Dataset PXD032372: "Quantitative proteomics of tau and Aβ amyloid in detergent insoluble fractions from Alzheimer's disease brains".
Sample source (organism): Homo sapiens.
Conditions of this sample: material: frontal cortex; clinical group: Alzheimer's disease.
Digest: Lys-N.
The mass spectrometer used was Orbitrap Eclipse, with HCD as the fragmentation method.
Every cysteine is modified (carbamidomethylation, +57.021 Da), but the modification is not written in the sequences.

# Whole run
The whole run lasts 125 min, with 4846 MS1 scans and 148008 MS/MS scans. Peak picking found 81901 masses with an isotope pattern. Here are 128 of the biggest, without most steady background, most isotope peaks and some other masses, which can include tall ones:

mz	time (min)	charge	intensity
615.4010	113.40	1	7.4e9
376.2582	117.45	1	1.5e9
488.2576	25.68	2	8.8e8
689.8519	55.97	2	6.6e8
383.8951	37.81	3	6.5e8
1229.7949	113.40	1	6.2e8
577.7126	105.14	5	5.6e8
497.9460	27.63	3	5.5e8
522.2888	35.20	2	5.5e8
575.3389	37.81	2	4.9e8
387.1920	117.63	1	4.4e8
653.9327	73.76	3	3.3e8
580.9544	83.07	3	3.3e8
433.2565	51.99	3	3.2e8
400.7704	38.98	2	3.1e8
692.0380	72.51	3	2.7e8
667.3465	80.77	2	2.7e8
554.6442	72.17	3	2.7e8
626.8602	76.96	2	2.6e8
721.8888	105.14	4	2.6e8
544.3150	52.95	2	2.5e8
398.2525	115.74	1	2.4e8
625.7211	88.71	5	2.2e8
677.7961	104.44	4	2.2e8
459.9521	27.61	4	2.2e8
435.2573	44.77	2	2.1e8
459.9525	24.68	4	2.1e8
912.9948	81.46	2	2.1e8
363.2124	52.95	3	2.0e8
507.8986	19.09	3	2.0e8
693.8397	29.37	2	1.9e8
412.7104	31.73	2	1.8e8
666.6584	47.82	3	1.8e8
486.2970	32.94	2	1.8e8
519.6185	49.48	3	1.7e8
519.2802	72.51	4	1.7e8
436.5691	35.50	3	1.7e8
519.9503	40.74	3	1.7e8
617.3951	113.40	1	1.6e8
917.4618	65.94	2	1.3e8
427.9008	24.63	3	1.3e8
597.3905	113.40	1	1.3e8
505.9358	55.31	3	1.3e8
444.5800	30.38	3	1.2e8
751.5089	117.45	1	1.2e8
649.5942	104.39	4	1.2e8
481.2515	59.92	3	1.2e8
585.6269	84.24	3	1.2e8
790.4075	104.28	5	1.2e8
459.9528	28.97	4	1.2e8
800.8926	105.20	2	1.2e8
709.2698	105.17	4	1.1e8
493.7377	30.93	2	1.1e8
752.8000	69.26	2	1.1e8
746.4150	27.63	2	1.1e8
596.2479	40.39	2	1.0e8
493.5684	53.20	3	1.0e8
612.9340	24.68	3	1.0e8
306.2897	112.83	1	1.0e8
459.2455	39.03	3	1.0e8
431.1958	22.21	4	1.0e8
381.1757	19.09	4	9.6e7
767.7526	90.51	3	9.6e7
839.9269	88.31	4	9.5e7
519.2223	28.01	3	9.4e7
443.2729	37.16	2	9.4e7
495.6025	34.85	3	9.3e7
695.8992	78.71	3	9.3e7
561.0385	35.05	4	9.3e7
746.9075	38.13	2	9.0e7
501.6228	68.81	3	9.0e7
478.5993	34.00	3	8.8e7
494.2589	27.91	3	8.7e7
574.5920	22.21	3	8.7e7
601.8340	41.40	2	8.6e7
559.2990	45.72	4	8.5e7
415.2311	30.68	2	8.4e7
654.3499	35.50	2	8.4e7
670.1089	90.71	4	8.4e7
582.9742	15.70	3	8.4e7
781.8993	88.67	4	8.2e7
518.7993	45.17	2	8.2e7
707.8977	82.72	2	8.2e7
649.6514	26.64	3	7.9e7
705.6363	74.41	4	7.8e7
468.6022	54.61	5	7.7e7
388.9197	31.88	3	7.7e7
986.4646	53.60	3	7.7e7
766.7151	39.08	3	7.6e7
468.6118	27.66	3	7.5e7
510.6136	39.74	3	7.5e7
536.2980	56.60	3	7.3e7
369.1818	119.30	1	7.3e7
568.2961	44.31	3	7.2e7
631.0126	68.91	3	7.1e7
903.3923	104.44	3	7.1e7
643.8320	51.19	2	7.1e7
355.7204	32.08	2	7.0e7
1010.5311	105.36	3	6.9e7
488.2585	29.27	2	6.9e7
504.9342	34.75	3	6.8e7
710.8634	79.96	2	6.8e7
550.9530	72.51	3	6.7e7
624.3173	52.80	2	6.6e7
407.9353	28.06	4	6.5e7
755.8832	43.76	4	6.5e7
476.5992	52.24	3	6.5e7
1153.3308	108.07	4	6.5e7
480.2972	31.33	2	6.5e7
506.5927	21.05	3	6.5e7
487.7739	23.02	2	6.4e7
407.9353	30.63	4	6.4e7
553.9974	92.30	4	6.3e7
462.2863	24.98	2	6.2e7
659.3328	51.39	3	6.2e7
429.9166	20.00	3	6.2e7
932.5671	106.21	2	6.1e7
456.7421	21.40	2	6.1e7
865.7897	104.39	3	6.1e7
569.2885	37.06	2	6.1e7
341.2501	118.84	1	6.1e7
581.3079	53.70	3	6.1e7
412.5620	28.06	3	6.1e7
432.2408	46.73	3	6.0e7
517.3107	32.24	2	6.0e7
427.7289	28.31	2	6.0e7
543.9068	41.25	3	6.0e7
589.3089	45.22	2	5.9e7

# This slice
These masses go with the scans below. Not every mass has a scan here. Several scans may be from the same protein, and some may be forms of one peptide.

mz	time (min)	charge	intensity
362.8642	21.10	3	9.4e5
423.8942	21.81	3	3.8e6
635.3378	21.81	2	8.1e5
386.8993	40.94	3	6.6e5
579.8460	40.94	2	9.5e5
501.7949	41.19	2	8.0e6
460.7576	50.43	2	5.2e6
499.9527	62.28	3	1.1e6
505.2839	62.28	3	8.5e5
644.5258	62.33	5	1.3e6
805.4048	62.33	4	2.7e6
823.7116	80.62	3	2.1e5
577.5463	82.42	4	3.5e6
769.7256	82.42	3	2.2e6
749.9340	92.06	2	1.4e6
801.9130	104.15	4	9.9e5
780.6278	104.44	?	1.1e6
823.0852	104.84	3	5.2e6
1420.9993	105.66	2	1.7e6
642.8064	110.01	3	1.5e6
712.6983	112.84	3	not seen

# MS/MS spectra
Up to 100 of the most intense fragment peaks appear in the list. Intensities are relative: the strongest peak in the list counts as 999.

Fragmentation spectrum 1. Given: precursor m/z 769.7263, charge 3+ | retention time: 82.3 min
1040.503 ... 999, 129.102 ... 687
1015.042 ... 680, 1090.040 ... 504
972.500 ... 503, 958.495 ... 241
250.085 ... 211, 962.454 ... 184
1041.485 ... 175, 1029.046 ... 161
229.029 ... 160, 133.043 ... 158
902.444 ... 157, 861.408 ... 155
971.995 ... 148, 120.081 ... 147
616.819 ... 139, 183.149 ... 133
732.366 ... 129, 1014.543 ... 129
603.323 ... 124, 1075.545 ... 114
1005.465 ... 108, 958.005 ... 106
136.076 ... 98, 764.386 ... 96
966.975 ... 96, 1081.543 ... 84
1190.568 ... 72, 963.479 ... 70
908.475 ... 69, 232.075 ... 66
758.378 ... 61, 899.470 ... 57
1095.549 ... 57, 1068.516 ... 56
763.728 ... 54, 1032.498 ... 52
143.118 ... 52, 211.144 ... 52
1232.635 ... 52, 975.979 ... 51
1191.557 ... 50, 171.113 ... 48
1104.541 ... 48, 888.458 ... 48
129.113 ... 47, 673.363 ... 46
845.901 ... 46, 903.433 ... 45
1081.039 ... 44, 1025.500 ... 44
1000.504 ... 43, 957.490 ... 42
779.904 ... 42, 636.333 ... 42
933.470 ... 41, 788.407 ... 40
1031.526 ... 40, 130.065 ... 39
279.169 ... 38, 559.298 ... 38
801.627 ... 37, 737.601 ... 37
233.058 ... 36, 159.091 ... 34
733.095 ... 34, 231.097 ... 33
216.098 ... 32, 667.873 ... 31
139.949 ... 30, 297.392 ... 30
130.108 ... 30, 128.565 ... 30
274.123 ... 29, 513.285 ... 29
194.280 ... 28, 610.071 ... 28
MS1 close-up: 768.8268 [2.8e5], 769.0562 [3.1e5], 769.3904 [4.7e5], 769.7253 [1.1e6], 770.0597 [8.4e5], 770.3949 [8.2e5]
What it could be:
  KVFEIRNTEDLTEEWLRE	confident, 99%
From: Glia maturation factor beta (GMFB, P60983)
Assigned peaks:
m/z 120.081: imm. F
m/z 129.113: imm. R
m/z 159.091: imm. W
m/z 211.144: b2-17
m/z 559.298: b9^2+
m/z 603.323: y4
m/z 616.819: b10^2+
m/z 673.363: b11^2+
m/z 732.366: y5
m/z 763.728: parent-18^3+
m/z 779.904: b13-17^2+
m/z 788.407: b13^2+
m/z 845.901: y13^2+
m/z 861.408: y6
m/z 902.444: y14^2+
m/z 962.454: y7
m/z 966.975: y15^2+
m/z 1040.503: y16^2+
m/z 1075.545: y8
m/z 1081.039: y17-18^2+
m/z 1081.543: y17-17^2+
m/z 1090.040: y17^2+
m/z 1190.568: y9
m/z 1232.635: b10

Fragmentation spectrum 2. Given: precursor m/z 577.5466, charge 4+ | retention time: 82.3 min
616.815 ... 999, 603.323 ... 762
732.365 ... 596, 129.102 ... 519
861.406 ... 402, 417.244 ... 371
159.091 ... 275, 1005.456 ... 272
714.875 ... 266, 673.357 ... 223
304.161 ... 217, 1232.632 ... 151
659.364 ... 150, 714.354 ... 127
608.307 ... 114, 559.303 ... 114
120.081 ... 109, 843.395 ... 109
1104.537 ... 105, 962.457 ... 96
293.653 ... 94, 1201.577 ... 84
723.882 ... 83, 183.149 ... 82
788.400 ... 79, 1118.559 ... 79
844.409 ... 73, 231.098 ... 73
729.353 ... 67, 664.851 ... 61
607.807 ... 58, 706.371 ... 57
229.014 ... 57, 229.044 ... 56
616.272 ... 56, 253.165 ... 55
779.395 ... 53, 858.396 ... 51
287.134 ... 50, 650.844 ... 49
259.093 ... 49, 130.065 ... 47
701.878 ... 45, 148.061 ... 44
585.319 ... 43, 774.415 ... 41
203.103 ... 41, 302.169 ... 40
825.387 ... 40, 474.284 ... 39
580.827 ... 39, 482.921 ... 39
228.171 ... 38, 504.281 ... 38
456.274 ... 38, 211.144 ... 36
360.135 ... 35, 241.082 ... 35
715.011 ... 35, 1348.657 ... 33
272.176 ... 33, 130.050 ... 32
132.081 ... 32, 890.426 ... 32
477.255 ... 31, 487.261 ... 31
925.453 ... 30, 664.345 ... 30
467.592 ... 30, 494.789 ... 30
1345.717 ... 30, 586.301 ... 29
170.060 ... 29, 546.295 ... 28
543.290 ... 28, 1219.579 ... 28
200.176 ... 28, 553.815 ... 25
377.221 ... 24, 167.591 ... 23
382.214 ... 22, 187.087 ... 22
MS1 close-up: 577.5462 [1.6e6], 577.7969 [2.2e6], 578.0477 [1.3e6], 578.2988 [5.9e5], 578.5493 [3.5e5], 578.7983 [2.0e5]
Same neutral mass as scan 1, in a different charge state and at about the same time. Recurring here: scan 1's b10, b10^2+, b11^2+, b13^2+, y4, y5, y6 and y7.
What it could be:
  KVFEIRNTEDLTEEWLRE	confident, 99%
From: Glia maturation factor beta (GMFB, P60983)
Assigned peaks:
m/z 120.081: imm. F
m/z 130.050: y1-18
m/z 148.061: y1
m/z 159.091: imm. W
m/z 200.176: a2
m/z 203.103: internal TE-28
m/z 211.144: b2-17
m/z 228.171: b2
m/z 231.098: internal TE
m/z 241.082: internal EE-18
m/z 259.093: internal EE
m/z 287.134: y2-17
m/z 293.653: y4-17^2+
m/z 302.169: y4^2+
m/z 304.161: y2
m/z 417.244: y3
m/z 456.274: internal WLR
m/z 482.921: b12^3+
m/z 487.261: b4-17
m/z 504.281: b4
m/z 559.303: b9^2+
m/z 585.319: y4-18
m/z 586.301: y4-17
m/z 603.323: y4
m/z 607.807: b10-18^2+
m/z 608.307: b10-17^2+
m/z 616.815: b10^2+
m/z 664.345: b11-18^2+
m/z 664.851: b11-17^2+
m/z 673.357: b11^2+
m/z 714.354: y5-18
m/z 714.875: b12-18^2+
m/z 723.882: b12^2+
m/z 732.365: y5
m/z 779.395: b13-18^2+
m/z 788.400: b13^2+
m/z 843.395: y6-18
m/z 844.409: b14-17^2+
m/z 861.406: y6
m/z 962.457: y7
m/z 1232.632: b10
m/z 1345.717: b11

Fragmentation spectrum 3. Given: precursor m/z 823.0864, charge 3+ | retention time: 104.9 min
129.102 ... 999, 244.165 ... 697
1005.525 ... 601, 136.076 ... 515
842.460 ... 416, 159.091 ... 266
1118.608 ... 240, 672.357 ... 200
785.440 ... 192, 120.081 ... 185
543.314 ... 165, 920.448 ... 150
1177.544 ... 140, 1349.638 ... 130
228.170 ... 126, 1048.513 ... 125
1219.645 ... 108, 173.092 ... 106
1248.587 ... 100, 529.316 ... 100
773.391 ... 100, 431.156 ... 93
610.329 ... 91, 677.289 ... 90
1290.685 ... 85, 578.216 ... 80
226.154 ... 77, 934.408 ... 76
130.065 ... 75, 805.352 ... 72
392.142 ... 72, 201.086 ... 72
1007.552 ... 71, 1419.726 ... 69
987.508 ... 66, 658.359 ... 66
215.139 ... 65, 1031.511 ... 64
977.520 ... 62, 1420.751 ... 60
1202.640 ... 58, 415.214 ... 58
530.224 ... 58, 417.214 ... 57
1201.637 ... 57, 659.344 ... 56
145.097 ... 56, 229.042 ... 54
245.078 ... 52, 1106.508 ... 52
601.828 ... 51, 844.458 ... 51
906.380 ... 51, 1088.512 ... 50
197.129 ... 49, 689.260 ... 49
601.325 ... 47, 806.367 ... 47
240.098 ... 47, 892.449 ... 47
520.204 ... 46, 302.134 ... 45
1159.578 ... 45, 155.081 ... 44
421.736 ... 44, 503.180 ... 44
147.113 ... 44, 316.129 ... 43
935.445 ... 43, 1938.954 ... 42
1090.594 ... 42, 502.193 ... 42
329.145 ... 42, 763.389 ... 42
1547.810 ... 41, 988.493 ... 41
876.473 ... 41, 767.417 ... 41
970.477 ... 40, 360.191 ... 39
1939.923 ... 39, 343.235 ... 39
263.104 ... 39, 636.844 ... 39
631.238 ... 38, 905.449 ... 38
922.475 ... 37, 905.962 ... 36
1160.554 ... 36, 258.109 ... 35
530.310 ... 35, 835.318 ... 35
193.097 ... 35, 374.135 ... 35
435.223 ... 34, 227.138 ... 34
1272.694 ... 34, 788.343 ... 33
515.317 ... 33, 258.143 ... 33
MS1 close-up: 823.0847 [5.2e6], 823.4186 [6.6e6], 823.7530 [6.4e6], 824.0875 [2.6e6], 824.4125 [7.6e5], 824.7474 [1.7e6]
What it could be:
  KETAIELGYLTAEQFDEWVKP	confident, 99%
From: Fumarate hydratase, mitochondrial (FH, P07954)
Assigned peaks:
m/z 120.081: imm. F
m/z 136.076: imm. Y
m/z 145.097: internal TA-28
m/z 155.081: internal TA-18
m/z 159.091: imm. W
m/z 173.092: internal TA
m/z 197.129: internal LT-18
m/z 201.086: internal AE
m/z 215.139: internal LT
m/z 226.154: y2-18
m/z 227.138: y2-17
m/z 228.170: internal VK
m/z 240.098: internal EQ-18
m/z 244.165: y2
m/z 245.078: internal DE
m/z 258.109: internal EQ
m/z 258.143: b2
m/z 263.104: internal FD
m/z 302.134: internal ETA
m/z 316.129: internal EW
m/z 329.145: internal AEQ
m/z 343.235: y3
m/z 374.135: internal FDE-18
m/z 392.142: internal FDE
m/z 421.736: b8^2+
m/z 431.156: internal DEW
m/z 435.223: internal GYLT
m/z 515.317: a5
m/z 520.204: internal EQFD
m/z 529.316: y4
m/z 530.224: internal DEWV
m/z 543.314: b5
m/z 601.325: b11-18^2+
m/z 601.828: b11-17^2+
m/z 610.329: b11^2+
m/z 636.844: b12-18^2+
m/z 658.359: y5
m/z 672.357: b6
m/z 767.417: b7-18
m/z 773.391: y6
m/z 785.440: b7
m/z 842.460: b8
m/z 905.449: b16^2+
m/z 920.448: y7
m/z 987.508: b9-18
m/z 988.493: b9-17
m/z 1005.525: b9
m/z 1048.513: y8
m/z 1118.608: b10
m/z 1177.544: y9
m/z 1201.637: b11-18
m/z 1202.640: b11-17
m/z 1219.645: b11
m/z 1248.587: y10
m/z 1272.694: b12-18
m/z 1290.685: b12
m/z 1349.638: y11
m/z 1419.726: b13
m/z 1547.810: b14
m/z 1938.954: b17

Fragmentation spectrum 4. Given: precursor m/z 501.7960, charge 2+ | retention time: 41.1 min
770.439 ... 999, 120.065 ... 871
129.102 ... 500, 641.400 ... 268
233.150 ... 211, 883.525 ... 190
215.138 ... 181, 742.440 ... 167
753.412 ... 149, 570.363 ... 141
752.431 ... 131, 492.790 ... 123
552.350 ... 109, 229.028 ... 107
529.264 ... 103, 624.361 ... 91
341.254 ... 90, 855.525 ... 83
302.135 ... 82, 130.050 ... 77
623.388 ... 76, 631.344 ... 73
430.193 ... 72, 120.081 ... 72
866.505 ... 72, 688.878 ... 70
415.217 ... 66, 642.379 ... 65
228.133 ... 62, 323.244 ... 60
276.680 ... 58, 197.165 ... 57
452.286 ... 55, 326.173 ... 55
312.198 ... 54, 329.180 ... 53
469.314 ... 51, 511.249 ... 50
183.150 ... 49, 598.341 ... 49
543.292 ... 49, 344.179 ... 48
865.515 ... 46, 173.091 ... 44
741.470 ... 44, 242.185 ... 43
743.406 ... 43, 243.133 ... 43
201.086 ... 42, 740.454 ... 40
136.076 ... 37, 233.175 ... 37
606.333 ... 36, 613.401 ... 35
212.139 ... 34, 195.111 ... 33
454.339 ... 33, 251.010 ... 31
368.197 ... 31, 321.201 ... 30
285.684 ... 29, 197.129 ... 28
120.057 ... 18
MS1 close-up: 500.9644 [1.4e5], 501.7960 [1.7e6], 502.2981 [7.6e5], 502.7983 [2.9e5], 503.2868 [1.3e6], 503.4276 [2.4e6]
What it could be:
  KLVQTAELT	confident, 99%
From: Glia maturation factor beta (GMFB, P60983)
Assigned peaks:
m/z 120.065: y1
m/z 173.091: internal TA
m/z 201.086: internal AE
m/z 215.138: y2-18
m/z 228.133: internal VQ
m/z 233.150: y2
m/z 242.185: b2
m/z 243.133: internal EL
m/z 276.680: b5-18^2+
m/z 285.684: b5^2+
m/z 302.135: internal TAE
m/z 312.198: b6-18^2+
m/z 321.201: b6^2+
m/z 323.244: b3-18
m/z 329.180: internal VQT
m/z 341.254: b3
m/z 344.179: y3-18
m/z 415.217: y4-18
m/z 430.193: internal QTAE
m/z 452.286: b4-17
m/z 469.314: b4
m/z 492.790: parent-18^2+
m/z 552.350: b5-18
m/z 570.363: b5
m/z 613.401: a6
m/z 623.388: b6-18
m/z 624.361: b6-17
m/z 641.400: b6
m/z 742.440: a7
m/z 752.431: b7-18
m/z 753.412: b7-17
m/z 770.439: b7
m/z 855.525: a8
m/z 865.515: b8-18
m/z 866.505: b8-17
m/z 883.525: b8

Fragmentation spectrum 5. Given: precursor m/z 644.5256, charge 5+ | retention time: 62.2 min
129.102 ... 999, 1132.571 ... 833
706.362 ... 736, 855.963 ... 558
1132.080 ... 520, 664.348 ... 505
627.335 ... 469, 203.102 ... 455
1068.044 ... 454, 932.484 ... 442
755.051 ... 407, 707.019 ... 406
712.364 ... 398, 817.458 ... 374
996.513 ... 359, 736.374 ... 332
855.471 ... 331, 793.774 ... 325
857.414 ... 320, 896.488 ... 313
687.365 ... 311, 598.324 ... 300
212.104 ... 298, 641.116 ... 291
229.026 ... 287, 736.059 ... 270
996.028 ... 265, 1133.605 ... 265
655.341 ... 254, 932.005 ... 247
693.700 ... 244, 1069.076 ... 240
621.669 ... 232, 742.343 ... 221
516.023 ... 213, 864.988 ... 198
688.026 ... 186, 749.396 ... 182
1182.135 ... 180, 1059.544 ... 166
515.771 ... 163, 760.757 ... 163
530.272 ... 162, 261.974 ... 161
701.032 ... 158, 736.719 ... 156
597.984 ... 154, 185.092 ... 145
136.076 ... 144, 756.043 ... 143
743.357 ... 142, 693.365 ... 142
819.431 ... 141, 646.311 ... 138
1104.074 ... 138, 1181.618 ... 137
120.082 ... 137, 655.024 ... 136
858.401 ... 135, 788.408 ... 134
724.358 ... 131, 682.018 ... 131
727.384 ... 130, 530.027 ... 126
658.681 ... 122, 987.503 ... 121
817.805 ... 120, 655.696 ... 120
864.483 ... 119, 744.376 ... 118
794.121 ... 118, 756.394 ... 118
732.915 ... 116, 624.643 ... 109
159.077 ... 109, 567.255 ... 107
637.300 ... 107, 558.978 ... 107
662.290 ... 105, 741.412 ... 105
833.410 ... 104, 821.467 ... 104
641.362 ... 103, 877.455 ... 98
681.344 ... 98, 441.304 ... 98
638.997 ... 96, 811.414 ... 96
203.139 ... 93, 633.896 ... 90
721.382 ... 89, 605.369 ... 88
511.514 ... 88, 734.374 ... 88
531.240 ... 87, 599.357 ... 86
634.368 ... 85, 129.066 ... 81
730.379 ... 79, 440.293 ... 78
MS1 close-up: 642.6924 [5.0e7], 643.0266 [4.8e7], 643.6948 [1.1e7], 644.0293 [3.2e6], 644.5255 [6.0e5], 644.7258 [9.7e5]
What it could be:
  KELEDLVRREHASIDAQSGAGVPNPSTSASP	fairly confident, 90%
From: NAD-dependent protein deacetylase sirtuin-2 (SIRT2, Q8IXJ6)
Assigned peaks:
m/z 185.092: y2-18
m/z 203.102: y2
m/z 531.240: y6-18
m/z 597.984: b15^3+
m/z 598.324: b15^3+ M+1
m/z 621.669: b16^3+
m/z 641.116: parent-17^5+
m/z 646.311: y7
m/z 664.348: b17^3+
m/z 693.365: b18^3+
m/z 693.700: b18^3+ M+1
m/z 712.364: b19^3+
m/z 730.379: b12-17^2+
m/z 736.059: b20^3+
m/z 742.343: y8-18
m/z 755.051: b21^3+
m/z 857.414: y9
m/z 896.488: b15^2+
m/z 932.005: b16^2+
m/z 987.503: b17-17^2+
m/z 996.028: b17^2+
m/z 1059.544: b19-17^2+
m/z 1068.044: b19^2+
m/z 1132.080: b21^2+
m/z 1181.618: b22^2+

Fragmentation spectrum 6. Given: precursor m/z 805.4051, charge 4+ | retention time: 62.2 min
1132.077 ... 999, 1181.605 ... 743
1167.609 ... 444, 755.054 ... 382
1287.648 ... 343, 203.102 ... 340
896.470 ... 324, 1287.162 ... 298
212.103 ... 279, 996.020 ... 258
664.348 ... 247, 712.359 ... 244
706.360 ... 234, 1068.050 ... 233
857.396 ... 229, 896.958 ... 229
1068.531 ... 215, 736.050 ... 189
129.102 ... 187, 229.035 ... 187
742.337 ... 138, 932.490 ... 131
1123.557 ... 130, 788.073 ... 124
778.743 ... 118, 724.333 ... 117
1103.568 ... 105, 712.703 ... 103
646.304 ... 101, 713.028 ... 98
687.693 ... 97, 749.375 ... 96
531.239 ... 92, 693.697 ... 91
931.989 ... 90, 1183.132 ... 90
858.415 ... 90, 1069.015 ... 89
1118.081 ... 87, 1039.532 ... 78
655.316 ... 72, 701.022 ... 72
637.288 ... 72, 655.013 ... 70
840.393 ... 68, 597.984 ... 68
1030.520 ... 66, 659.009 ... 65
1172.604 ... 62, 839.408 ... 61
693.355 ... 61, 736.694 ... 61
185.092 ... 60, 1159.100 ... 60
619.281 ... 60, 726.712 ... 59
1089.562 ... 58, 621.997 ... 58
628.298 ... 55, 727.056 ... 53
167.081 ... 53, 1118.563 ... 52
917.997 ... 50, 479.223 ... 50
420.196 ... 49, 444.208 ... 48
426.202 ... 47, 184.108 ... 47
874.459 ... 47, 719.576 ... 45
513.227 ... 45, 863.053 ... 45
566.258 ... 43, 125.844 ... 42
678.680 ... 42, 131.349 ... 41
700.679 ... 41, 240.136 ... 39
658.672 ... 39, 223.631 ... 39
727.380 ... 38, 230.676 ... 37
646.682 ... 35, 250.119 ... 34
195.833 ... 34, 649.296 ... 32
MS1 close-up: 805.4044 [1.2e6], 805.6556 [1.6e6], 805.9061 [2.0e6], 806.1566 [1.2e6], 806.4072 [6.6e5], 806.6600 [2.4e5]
Same neutral mass as scan 5, in a different charge state and at about the same time. Recurring here: that scan's b19^3+, b20^3+, b21^2+, b21^3+, b22^2+, y2, y7 and y9.
What it could be:
  KELEDLVRREHASIDAQSGAGVPNPSTSASP	fairly confident, 90%
From: NAD-dependent protein deacetylase sirtuin-2 (SIRT2, Q8IXJ6)
Assigned peaks:
m/z 184.108: internal PN-28
m/z 185.092: y2-18
m/z 203.102: y2
m/z 212.103: internal PN
m/z 240.136: b2-18
m/z 444.208: y5-18
m/z 531.239: y6-18
m/z 597.984: b15^3+
m/z 628.298: y7-18
m/z 646.304: y7
m/z 664.348: b17^3+
m/z 693.355: b18^3+
m/z 712.359: b19^3+
m/z 736.050: b20^3+
m/z 742.337: y8-18
m/z 755.054: b21^3+
m/z 788.073: b22^3+
m/z 857.396: y9
m/z 896.470: b15^2+
m/z 931.989: b16^2+
m/z 932.490: b16^2+ M+1
m/z 996.020: b17^2+
m/z 1030.520: b18-18^2+
m/z 1039.532: b18^2+
m/z 1068.050: b19^2+
m/z 1103.568: b20^2+
m/z 1123.557: y13-18
m/z 1132.077: b21^2+
m/z 1172.604: b22-18^2+
m/z 1181.605: b22^2+
m/z 1287.162: b24^2+

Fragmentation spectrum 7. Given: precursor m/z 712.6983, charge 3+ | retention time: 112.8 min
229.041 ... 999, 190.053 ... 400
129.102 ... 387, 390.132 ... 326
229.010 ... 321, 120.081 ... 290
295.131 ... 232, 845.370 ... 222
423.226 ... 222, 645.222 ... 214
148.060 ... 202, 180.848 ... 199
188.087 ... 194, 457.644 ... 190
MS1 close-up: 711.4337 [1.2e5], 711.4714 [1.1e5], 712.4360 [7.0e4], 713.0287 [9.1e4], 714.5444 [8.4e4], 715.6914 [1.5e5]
What it could be:
  (ac)-M(ox)EAVLNELVSVEDLLKFE	fairly confident, 90%
From: Mitochondrial fission 1 protein (FIS1, Q9Y3D6)
Assigned peaks:
m/z 120.081: imm. F
m/z 148.060: y1
m/z 190.053: b1
m/z 295.131: y2
m/z 390.132: b3
m/z 423.226: y3
m/z 845.370: b7

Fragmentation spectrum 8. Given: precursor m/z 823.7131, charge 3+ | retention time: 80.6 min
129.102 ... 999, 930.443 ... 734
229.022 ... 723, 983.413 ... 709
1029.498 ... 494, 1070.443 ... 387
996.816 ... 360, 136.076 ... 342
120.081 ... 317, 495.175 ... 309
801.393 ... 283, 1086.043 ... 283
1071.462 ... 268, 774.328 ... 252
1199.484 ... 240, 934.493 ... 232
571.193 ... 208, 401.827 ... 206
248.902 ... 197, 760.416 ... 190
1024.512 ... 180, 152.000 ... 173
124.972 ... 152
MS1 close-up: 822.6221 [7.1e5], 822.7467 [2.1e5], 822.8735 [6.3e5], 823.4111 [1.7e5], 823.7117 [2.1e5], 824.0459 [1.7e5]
What it could be:
  KECQAALEVLQESPLYDCRC	fairly confident, 90%
From: GDNF family receptor alpha-2 (GFRA2, O00451)
Assigned peaks:
m/z 136.076: imm. Y
m/z 495.175: y3
m/z 801.393: b7
m/z 930.443: b8
m/z 983.413: y7
m/z 1029.498: b9
m/z 1070.443: y8
m/z 1199.484: y9

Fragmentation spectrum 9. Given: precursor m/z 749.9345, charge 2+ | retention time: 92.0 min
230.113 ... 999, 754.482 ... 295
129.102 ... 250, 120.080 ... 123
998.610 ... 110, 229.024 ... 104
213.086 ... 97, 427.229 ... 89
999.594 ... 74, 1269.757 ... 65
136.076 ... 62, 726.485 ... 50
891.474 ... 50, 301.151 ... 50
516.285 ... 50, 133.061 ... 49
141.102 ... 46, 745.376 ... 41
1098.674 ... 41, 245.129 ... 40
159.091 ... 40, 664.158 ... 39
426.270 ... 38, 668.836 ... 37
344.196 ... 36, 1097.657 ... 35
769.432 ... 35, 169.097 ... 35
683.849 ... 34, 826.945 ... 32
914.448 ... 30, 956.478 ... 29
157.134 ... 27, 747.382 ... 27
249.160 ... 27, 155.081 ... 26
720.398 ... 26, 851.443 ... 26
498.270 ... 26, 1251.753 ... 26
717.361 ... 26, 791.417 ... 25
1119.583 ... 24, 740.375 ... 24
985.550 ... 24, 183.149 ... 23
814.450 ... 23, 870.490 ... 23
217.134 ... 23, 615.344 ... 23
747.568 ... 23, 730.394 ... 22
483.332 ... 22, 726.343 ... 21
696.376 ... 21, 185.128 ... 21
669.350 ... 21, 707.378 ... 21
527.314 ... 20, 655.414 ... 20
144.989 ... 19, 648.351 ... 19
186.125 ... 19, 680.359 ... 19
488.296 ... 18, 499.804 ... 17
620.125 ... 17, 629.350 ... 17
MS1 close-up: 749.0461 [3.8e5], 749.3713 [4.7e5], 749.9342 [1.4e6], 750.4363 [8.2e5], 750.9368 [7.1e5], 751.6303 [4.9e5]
What it could be:
  KVAALTGLPFVTAPN	confident, 99%
From: Fumarate hydratase, mitochondrial (FH, P07954)
Assigned peaks:
m/z 120.080: imm. F
m/z 133.061: y1
m/z 141.102: internal AP-28
m/z 157.134: internal AL-28
m/z 169.097: internal AP
m/z 185.128: internal AL
m/z 213.086: y2-17
m/z 217.134: internal PF-28
m/z 230.113: y2
m/z 245.129: internal PF
m/z 301.151: y3
m/z 344.196: internal PFV
m/z 426.270: b9^2+
m/z 483.332: b5
m/z 499.804: b10^2+
m/z 516.285: internal PFVTA
m/z 726.485: a8
m/z 745.376: y7
m/z 754.482: b8
m/z 998.610: b10
m/z 1097.657: b11
m/z 1251.753: b13-18
m/z 1269.757: b13

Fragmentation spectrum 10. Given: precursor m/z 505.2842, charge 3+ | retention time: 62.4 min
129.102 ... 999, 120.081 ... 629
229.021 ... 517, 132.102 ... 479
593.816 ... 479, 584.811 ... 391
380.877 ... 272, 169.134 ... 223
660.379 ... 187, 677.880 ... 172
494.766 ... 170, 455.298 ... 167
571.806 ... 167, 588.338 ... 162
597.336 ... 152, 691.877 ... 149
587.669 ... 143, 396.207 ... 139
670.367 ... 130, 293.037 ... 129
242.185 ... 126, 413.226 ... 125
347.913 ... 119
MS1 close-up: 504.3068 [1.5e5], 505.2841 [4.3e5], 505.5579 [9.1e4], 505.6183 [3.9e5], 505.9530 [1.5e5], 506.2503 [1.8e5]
What it could be:
  KIGGVTERM(ox)PTPVI	fairly confident, 90%
From: Fumarate hydratase, mitochondrial (FH, P07954)
Assigned peaks:
m/z 132.102: y1
m/z 242.185: b2
m/z 455.298: b5
m/z 494.766: b9^2+
m/z 584.811: b11-18^2+
m/z 593.816: b11^2+
m/z 691.877: b13^2+

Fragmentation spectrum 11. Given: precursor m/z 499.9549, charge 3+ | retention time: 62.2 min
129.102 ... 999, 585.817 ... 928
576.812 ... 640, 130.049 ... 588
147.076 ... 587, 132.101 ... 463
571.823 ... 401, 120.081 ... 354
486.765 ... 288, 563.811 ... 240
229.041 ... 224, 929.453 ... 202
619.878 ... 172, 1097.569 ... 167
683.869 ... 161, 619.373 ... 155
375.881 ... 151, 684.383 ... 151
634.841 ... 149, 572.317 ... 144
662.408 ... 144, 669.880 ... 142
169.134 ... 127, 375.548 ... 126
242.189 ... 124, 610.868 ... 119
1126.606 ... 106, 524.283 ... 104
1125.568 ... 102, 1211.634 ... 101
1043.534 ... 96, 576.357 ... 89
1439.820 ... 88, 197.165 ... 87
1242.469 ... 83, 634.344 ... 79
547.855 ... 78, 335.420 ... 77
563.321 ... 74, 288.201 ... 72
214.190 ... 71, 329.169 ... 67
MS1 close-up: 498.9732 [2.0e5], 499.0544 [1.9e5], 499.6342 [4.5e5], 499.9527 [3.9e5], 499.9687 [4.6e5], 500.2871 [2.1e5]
Relative to scan 10, the neutral mass is about 15.99 Da lighter. Recurring here: scan 10's b2 and y1. Shifted by that mass, divided by the ion's charge: that scan's b9^2+ to 486.765, b11^2+ to 585.817, b13^2+ to 683.869.
What it could be:
  KIGGVTERMPTPVI	fairly confident, 90%
From: Fumarate hydratase, mitochondrial (FH, P07954)
Assigned peaks:
m/z 132.101: y1
m/z 214.190: a2
m/z 242.189: b2
m/z 486.765: b9^2+
m/z 571.823: y10^2+
m/z 576.812: b11-18^2+
m/z 585.817: b11^2+
m/z 634.344: b12^2+
m/z 683.869: b13^2+

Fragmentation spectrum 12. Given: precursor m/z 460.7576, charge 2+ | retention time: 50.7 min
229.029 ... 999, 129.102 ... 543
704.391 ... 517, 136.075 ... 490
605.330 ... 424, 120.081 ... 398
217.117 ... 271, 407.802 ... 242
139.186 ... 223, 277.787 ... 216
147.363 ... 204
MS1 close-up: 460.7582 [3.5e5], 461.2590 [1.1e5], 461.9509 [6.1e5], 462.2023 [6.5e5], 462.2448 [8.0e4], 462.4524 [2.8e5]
What it could be:
  KIFSEVTP	fairly confident, 90%
From: NAD-dependent protein deacetylase sirtuin-2 (SIRT2, Q8IXJ6)
Assigned peaks:
m/z 120.081: imm. F
m/z 217.117: y2
m/z 605.330: b5
m/z 704.391: b6

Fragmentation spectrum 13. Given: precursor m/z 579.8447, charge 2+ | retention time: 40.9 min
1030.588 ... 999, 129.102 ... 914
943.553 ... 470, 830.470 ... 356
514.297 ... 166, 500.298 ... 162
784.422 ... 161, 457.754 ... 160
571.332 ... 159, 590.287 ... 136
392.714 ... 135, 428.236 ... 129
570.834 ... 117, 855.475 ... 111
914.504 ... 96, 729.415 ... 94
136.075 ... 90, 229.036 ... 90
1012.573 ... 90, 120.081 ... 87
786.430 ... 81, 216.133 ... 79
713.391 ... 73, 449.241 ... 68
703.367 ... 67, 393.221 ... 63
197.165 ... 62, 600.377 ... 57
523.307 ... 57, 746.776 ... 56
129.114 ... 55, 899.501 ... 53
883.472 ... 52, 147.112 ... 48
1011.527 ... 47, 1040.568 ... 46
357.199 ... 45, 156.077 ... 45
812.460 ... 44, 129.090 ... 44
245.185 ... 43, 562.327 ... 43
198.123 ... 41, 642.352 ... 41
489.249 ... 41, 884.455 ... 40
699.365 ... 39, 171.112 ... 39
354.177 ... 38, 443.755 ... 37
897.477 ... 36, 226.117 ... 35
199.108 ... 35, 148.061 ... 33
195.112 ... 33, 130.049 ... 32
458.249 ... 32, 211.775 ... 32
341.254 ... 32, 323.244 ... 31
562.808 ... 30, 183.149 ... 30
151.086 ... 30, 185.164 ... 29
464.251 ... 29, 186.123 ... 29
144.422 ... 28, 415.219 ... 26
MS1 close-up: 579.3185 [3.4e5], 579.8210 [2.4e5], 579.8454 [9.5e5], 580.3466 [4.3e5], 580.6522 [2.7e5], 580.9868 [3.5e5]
What it could be:
  KSLTERAQLL	confident, 99%
From: Phospholipid-transporting ATPase IA (ATP8A1, Q9Y2Q0)
Assigned peaks:
m/z 129.114: imm. R
m/z 198.123: b2-18
m/z 199.108: b2-17
m/z 216.133: b2
m/z 245.185: y2
m/z 449.241: b8-17^2+
m/z 457.754: b8^2+
m/z 514.297: b9^2+
m/z 570.834: parent-18^2+
m/z 571.332: parent-17^2+
m/z 600.377: y5
m/z 729.415: y6
m/z 812.460: y7-18
m/z 830.470: y7
m/z 897.477: b8-17
m/z 914.504: b8
m/z 943.553: y8
m/z 1012.573: y9-18
m/z 1030.588: y9

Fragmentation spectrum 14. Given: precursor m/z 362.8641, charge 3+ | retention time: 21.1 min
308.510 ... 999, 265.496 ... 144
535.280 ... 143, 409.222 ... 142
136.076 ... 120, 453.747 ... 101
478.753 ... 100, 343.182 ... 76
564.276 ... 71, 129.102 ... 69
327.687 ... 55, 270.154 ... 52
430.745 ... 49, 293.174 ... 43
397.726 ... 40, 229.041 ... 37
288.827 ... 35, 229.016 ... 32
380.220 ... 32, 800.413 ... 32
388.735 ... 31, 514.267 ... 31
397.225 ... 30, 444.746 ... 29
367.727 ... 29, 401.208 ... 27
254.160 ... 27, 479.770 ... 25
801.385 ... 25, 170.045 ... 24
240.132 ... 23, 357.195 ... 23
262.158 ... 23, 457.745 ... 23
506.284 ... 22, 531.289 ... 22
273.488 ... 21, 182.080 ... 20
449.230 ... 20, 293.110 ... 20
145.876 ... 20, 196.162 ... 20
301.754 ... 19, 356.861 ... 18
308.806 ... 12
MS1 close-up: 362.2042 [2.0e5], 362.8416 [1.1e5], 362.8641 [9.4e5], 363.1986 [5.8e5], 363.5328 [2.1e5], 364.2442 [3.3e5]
What it could be:
  (ac)-ARPRPREY	leaning, 80%
  anything else	doubtful, 20%
From: Hepatoma-derived growth factor-related protein 3 (HDGFL3, Q9Y3E1), if the peptide is right
Assigned peaks:
m/z 136.076: imm. Y
m/z 182.080: y1
m/z 262.158: b4^2+
m/z 270.154: b2
m/z 293.110: y2-18
m/z 356.861: parent-18^3+
m/z 357.195: parent-18^3+ M+1
m/z 380.220: b6-17^2+
m/z 388.735: b6^2+
m/z 409.222: y6^2+
m/z 444.746: b7-17^2+
m/z 478.753: y7-17^2+
m/z 506.284: b4-17
m/z 564.276: y4
m/z 800.413: y6-17

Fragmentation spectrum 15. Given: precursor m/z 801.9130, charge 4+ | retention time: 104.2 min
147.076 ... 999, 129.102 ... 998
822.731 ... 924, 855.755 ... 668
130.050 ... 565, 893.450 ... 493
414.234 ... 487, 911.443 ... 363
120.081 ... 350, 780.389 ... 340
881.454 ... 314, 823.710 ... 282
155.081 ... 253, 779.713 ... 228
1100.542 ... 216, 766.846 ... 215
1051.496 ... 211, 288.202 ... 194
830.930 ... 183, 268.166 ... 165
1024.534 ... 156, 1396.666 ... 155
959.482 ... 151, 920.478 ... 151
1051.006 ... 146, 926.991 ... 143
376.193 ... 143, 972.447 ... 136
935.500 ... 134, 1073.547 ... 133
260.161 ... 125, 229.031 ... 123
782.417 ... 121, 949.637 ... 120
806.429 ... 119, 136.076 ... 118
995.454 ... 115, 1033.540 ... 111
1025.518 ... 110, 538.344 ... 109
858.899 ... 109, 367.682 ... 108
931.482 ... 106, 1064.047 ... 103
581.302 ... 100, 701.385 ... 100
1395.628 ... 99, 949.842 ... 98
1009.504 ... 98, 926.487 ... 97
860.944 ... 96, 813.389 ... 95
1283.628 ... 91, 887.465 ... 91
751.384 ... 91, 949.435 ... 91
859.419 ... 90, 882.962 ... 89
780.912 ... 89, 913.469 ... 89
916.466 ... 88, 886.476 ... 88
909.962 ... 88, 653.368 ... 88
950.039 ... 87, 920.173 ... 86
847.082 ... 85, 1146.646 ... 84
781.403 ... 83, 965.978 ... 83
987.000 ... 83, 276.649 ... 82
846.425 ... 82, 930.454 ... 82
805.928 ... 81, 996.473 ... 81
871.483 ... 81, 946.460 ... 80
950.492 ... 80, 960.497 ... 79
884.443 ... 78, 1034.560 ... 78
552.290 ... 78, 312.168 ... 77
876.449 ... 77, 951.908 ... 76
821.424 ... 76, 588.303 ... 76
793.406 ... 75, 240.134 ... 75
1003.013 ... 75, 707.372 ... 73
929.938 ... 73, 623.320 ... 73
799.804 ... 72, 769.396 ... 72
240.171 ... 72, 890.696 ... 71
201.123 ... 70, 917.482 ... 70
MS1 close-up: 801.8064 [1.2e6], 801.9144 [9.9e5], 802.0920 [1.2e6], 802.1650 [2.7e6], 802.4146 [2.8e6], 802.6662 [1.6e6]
What it could be:
  KSQSSNDTFPTAMHIAAAIEVHEVLLPGLQ	fairly confident, 90%
From: Fumarate hydratase, mitochondrial (FH, P07954)
Assigned peaks:
m/z 120.081: imm. F
m/z 130.050: y1-17
m/z 147.076: y1
m/z 260.161: y2
m/z 268.166: internal LPG
m/z 414.234: y4
m/z 766.846: b14^2+
m/z 779.713: b22^3+
m/z 822.731: b23^3+
m/z 855.755: b24^3+
m/z 858.899: b16^2+
m/z 893.450: b25^3+
m/z 929.938: b18^2+
m/z 995.454: b9
m/z 1051.006: b20^2+
m/z 1100.542: b21^2+
m/z 1395.628: b13

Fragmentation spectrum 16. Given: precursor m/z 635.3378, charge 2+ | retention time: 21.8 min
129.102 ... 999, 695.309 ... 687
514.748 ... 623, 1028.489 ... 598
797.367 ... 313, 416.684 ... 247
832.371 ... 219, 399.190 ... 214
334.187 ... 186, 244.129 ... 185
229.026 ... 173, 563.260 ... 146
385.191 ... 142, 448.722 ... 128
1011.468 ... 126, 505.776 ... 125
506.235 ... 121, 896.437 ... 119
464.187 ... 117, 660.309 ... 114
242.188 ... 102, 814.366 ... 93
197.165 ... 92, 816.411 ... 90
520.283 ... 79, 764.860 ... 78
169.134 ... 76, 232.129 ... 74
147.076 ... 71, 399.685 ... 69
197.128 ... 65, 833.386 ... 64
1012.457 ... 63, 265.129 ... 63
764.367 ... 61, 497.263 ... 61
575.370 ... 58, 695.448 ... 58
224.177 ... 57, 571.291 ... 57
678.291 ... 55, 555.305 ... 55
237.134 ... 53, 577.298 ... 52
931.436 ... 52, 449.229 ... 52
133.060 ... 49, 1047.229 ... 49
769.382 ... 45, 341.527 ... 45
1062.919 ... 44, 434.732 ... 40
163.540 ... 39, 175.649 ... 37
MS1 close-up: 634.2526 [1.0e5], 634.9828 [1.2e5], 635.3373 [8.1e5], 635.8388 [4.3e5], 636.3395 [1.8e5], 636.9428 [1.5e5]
What it could be:
  KIPVHPNDHVN	confident, 99%
From: Fumarate hydratase, mitochondrial (FH, P07954)
Assigned peaks:
m/z 133.060: y1
m/z 169.134: internal PV-28
m/z 197.128: internal PV
m/z 224.177: b2-18
m/z 232.129: y2
m/z 237.134: internal VH
m/z 242.188: b2
m/z 334.187: internal PVH
m/z 416.684: y7^2+
m/z 464.187: internal HPND
m/z 506.235: y9-17^2+
m/z 514.748: y9^2+
m/z 563.260: internal PNDHV
m/z 571.291: y10^2+
m/z 575.370: b5
m/z 660.309: internal PVHPND
m/z 695.309: y6
m/z 814.366: y7-18
m/z 832.371: y7
m/z 931.436: y8
m/z 1011.468: y9-17
m/z 1028.489: y9

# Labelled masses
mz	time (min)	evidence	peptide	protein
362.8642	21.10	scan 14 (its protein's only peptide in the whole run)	(ac)-ARPRPREY (uncertain)	HDGFL3, if the peptide is right (rests on one peptide)
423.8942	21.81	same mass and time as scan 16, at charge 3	KIPVHPNDHVN	FH
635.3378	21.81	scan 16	KIPVHPNDHVN	FH
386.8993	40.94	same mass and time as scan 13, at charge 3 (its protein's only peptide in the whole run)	KSLTERAQLL	ATP8A1 (rests on one peptide)
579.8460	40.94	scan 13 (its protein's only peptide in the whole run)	KSLTERAQLL	ATP8A1 (rests on one peptide)
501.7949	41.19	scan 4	KLVQTAELT	GMFB
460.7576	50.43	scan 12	KIFSEVTP	SIRT2
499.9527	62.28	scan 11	KIGGVTERMPTPVI	FH
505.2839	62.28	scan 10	KIGGVTERM(ox)PTPVI	FH
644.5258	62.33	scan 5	KELEDLVRREHASIDAQSGAGVPNPSTSASP	SIRT2
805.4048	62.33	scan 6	KELEDLVRREHASIDAQSGAGVPNPSTSASP	SIRT2
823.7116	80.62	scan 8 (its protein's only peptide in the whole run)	KECQAALEVLQESPLYDCRC	GFRA2 (rests on one peptide)
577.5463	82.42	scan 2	KVFEIRNTEDLTEEWLRE	GMFB
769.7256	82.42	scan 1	KVFEIRNTEDLTEEWLRE	GMFB
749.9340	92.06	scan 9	KVAALTGLPFVTAPN	FH
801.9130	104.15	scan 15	KSQSSNDTFPTAMHIAAAIEVHEVLLPGLQ	FH
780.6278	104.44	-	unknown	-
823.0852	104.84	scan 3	KETAIELGYLTAEQFDEWVKP	FH
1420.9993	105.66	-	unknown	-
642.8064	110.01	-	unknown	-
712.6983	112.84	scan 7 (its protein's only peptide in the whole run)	(ac)-M(ox)EAVLNELVSVEDLLKFE	FIS1 (rests on one peptide)

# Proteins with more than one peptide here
- Scans 1, 2 and 4: 2 peptides of Glia maturation factor beta (GMFB, P60983). These scans cover residues 110-136 of its 142 residues.
- Scans 3, 9, 10, 11, 15 and 16: 5 peptides of Fumarate hydratase, mitochondrial (FH, P07954). These scans cover residues 80-93, 172-212, 296-310 and 483-503 of its 510 residues.
- Scans 5, 6 and 12: 2 peptides of NAD-dependent protein deacetylase sirtuin-2 (SIRT2, Q8IXJ6). These scans cover residues 212-219 and 339-369 of its 389 residues.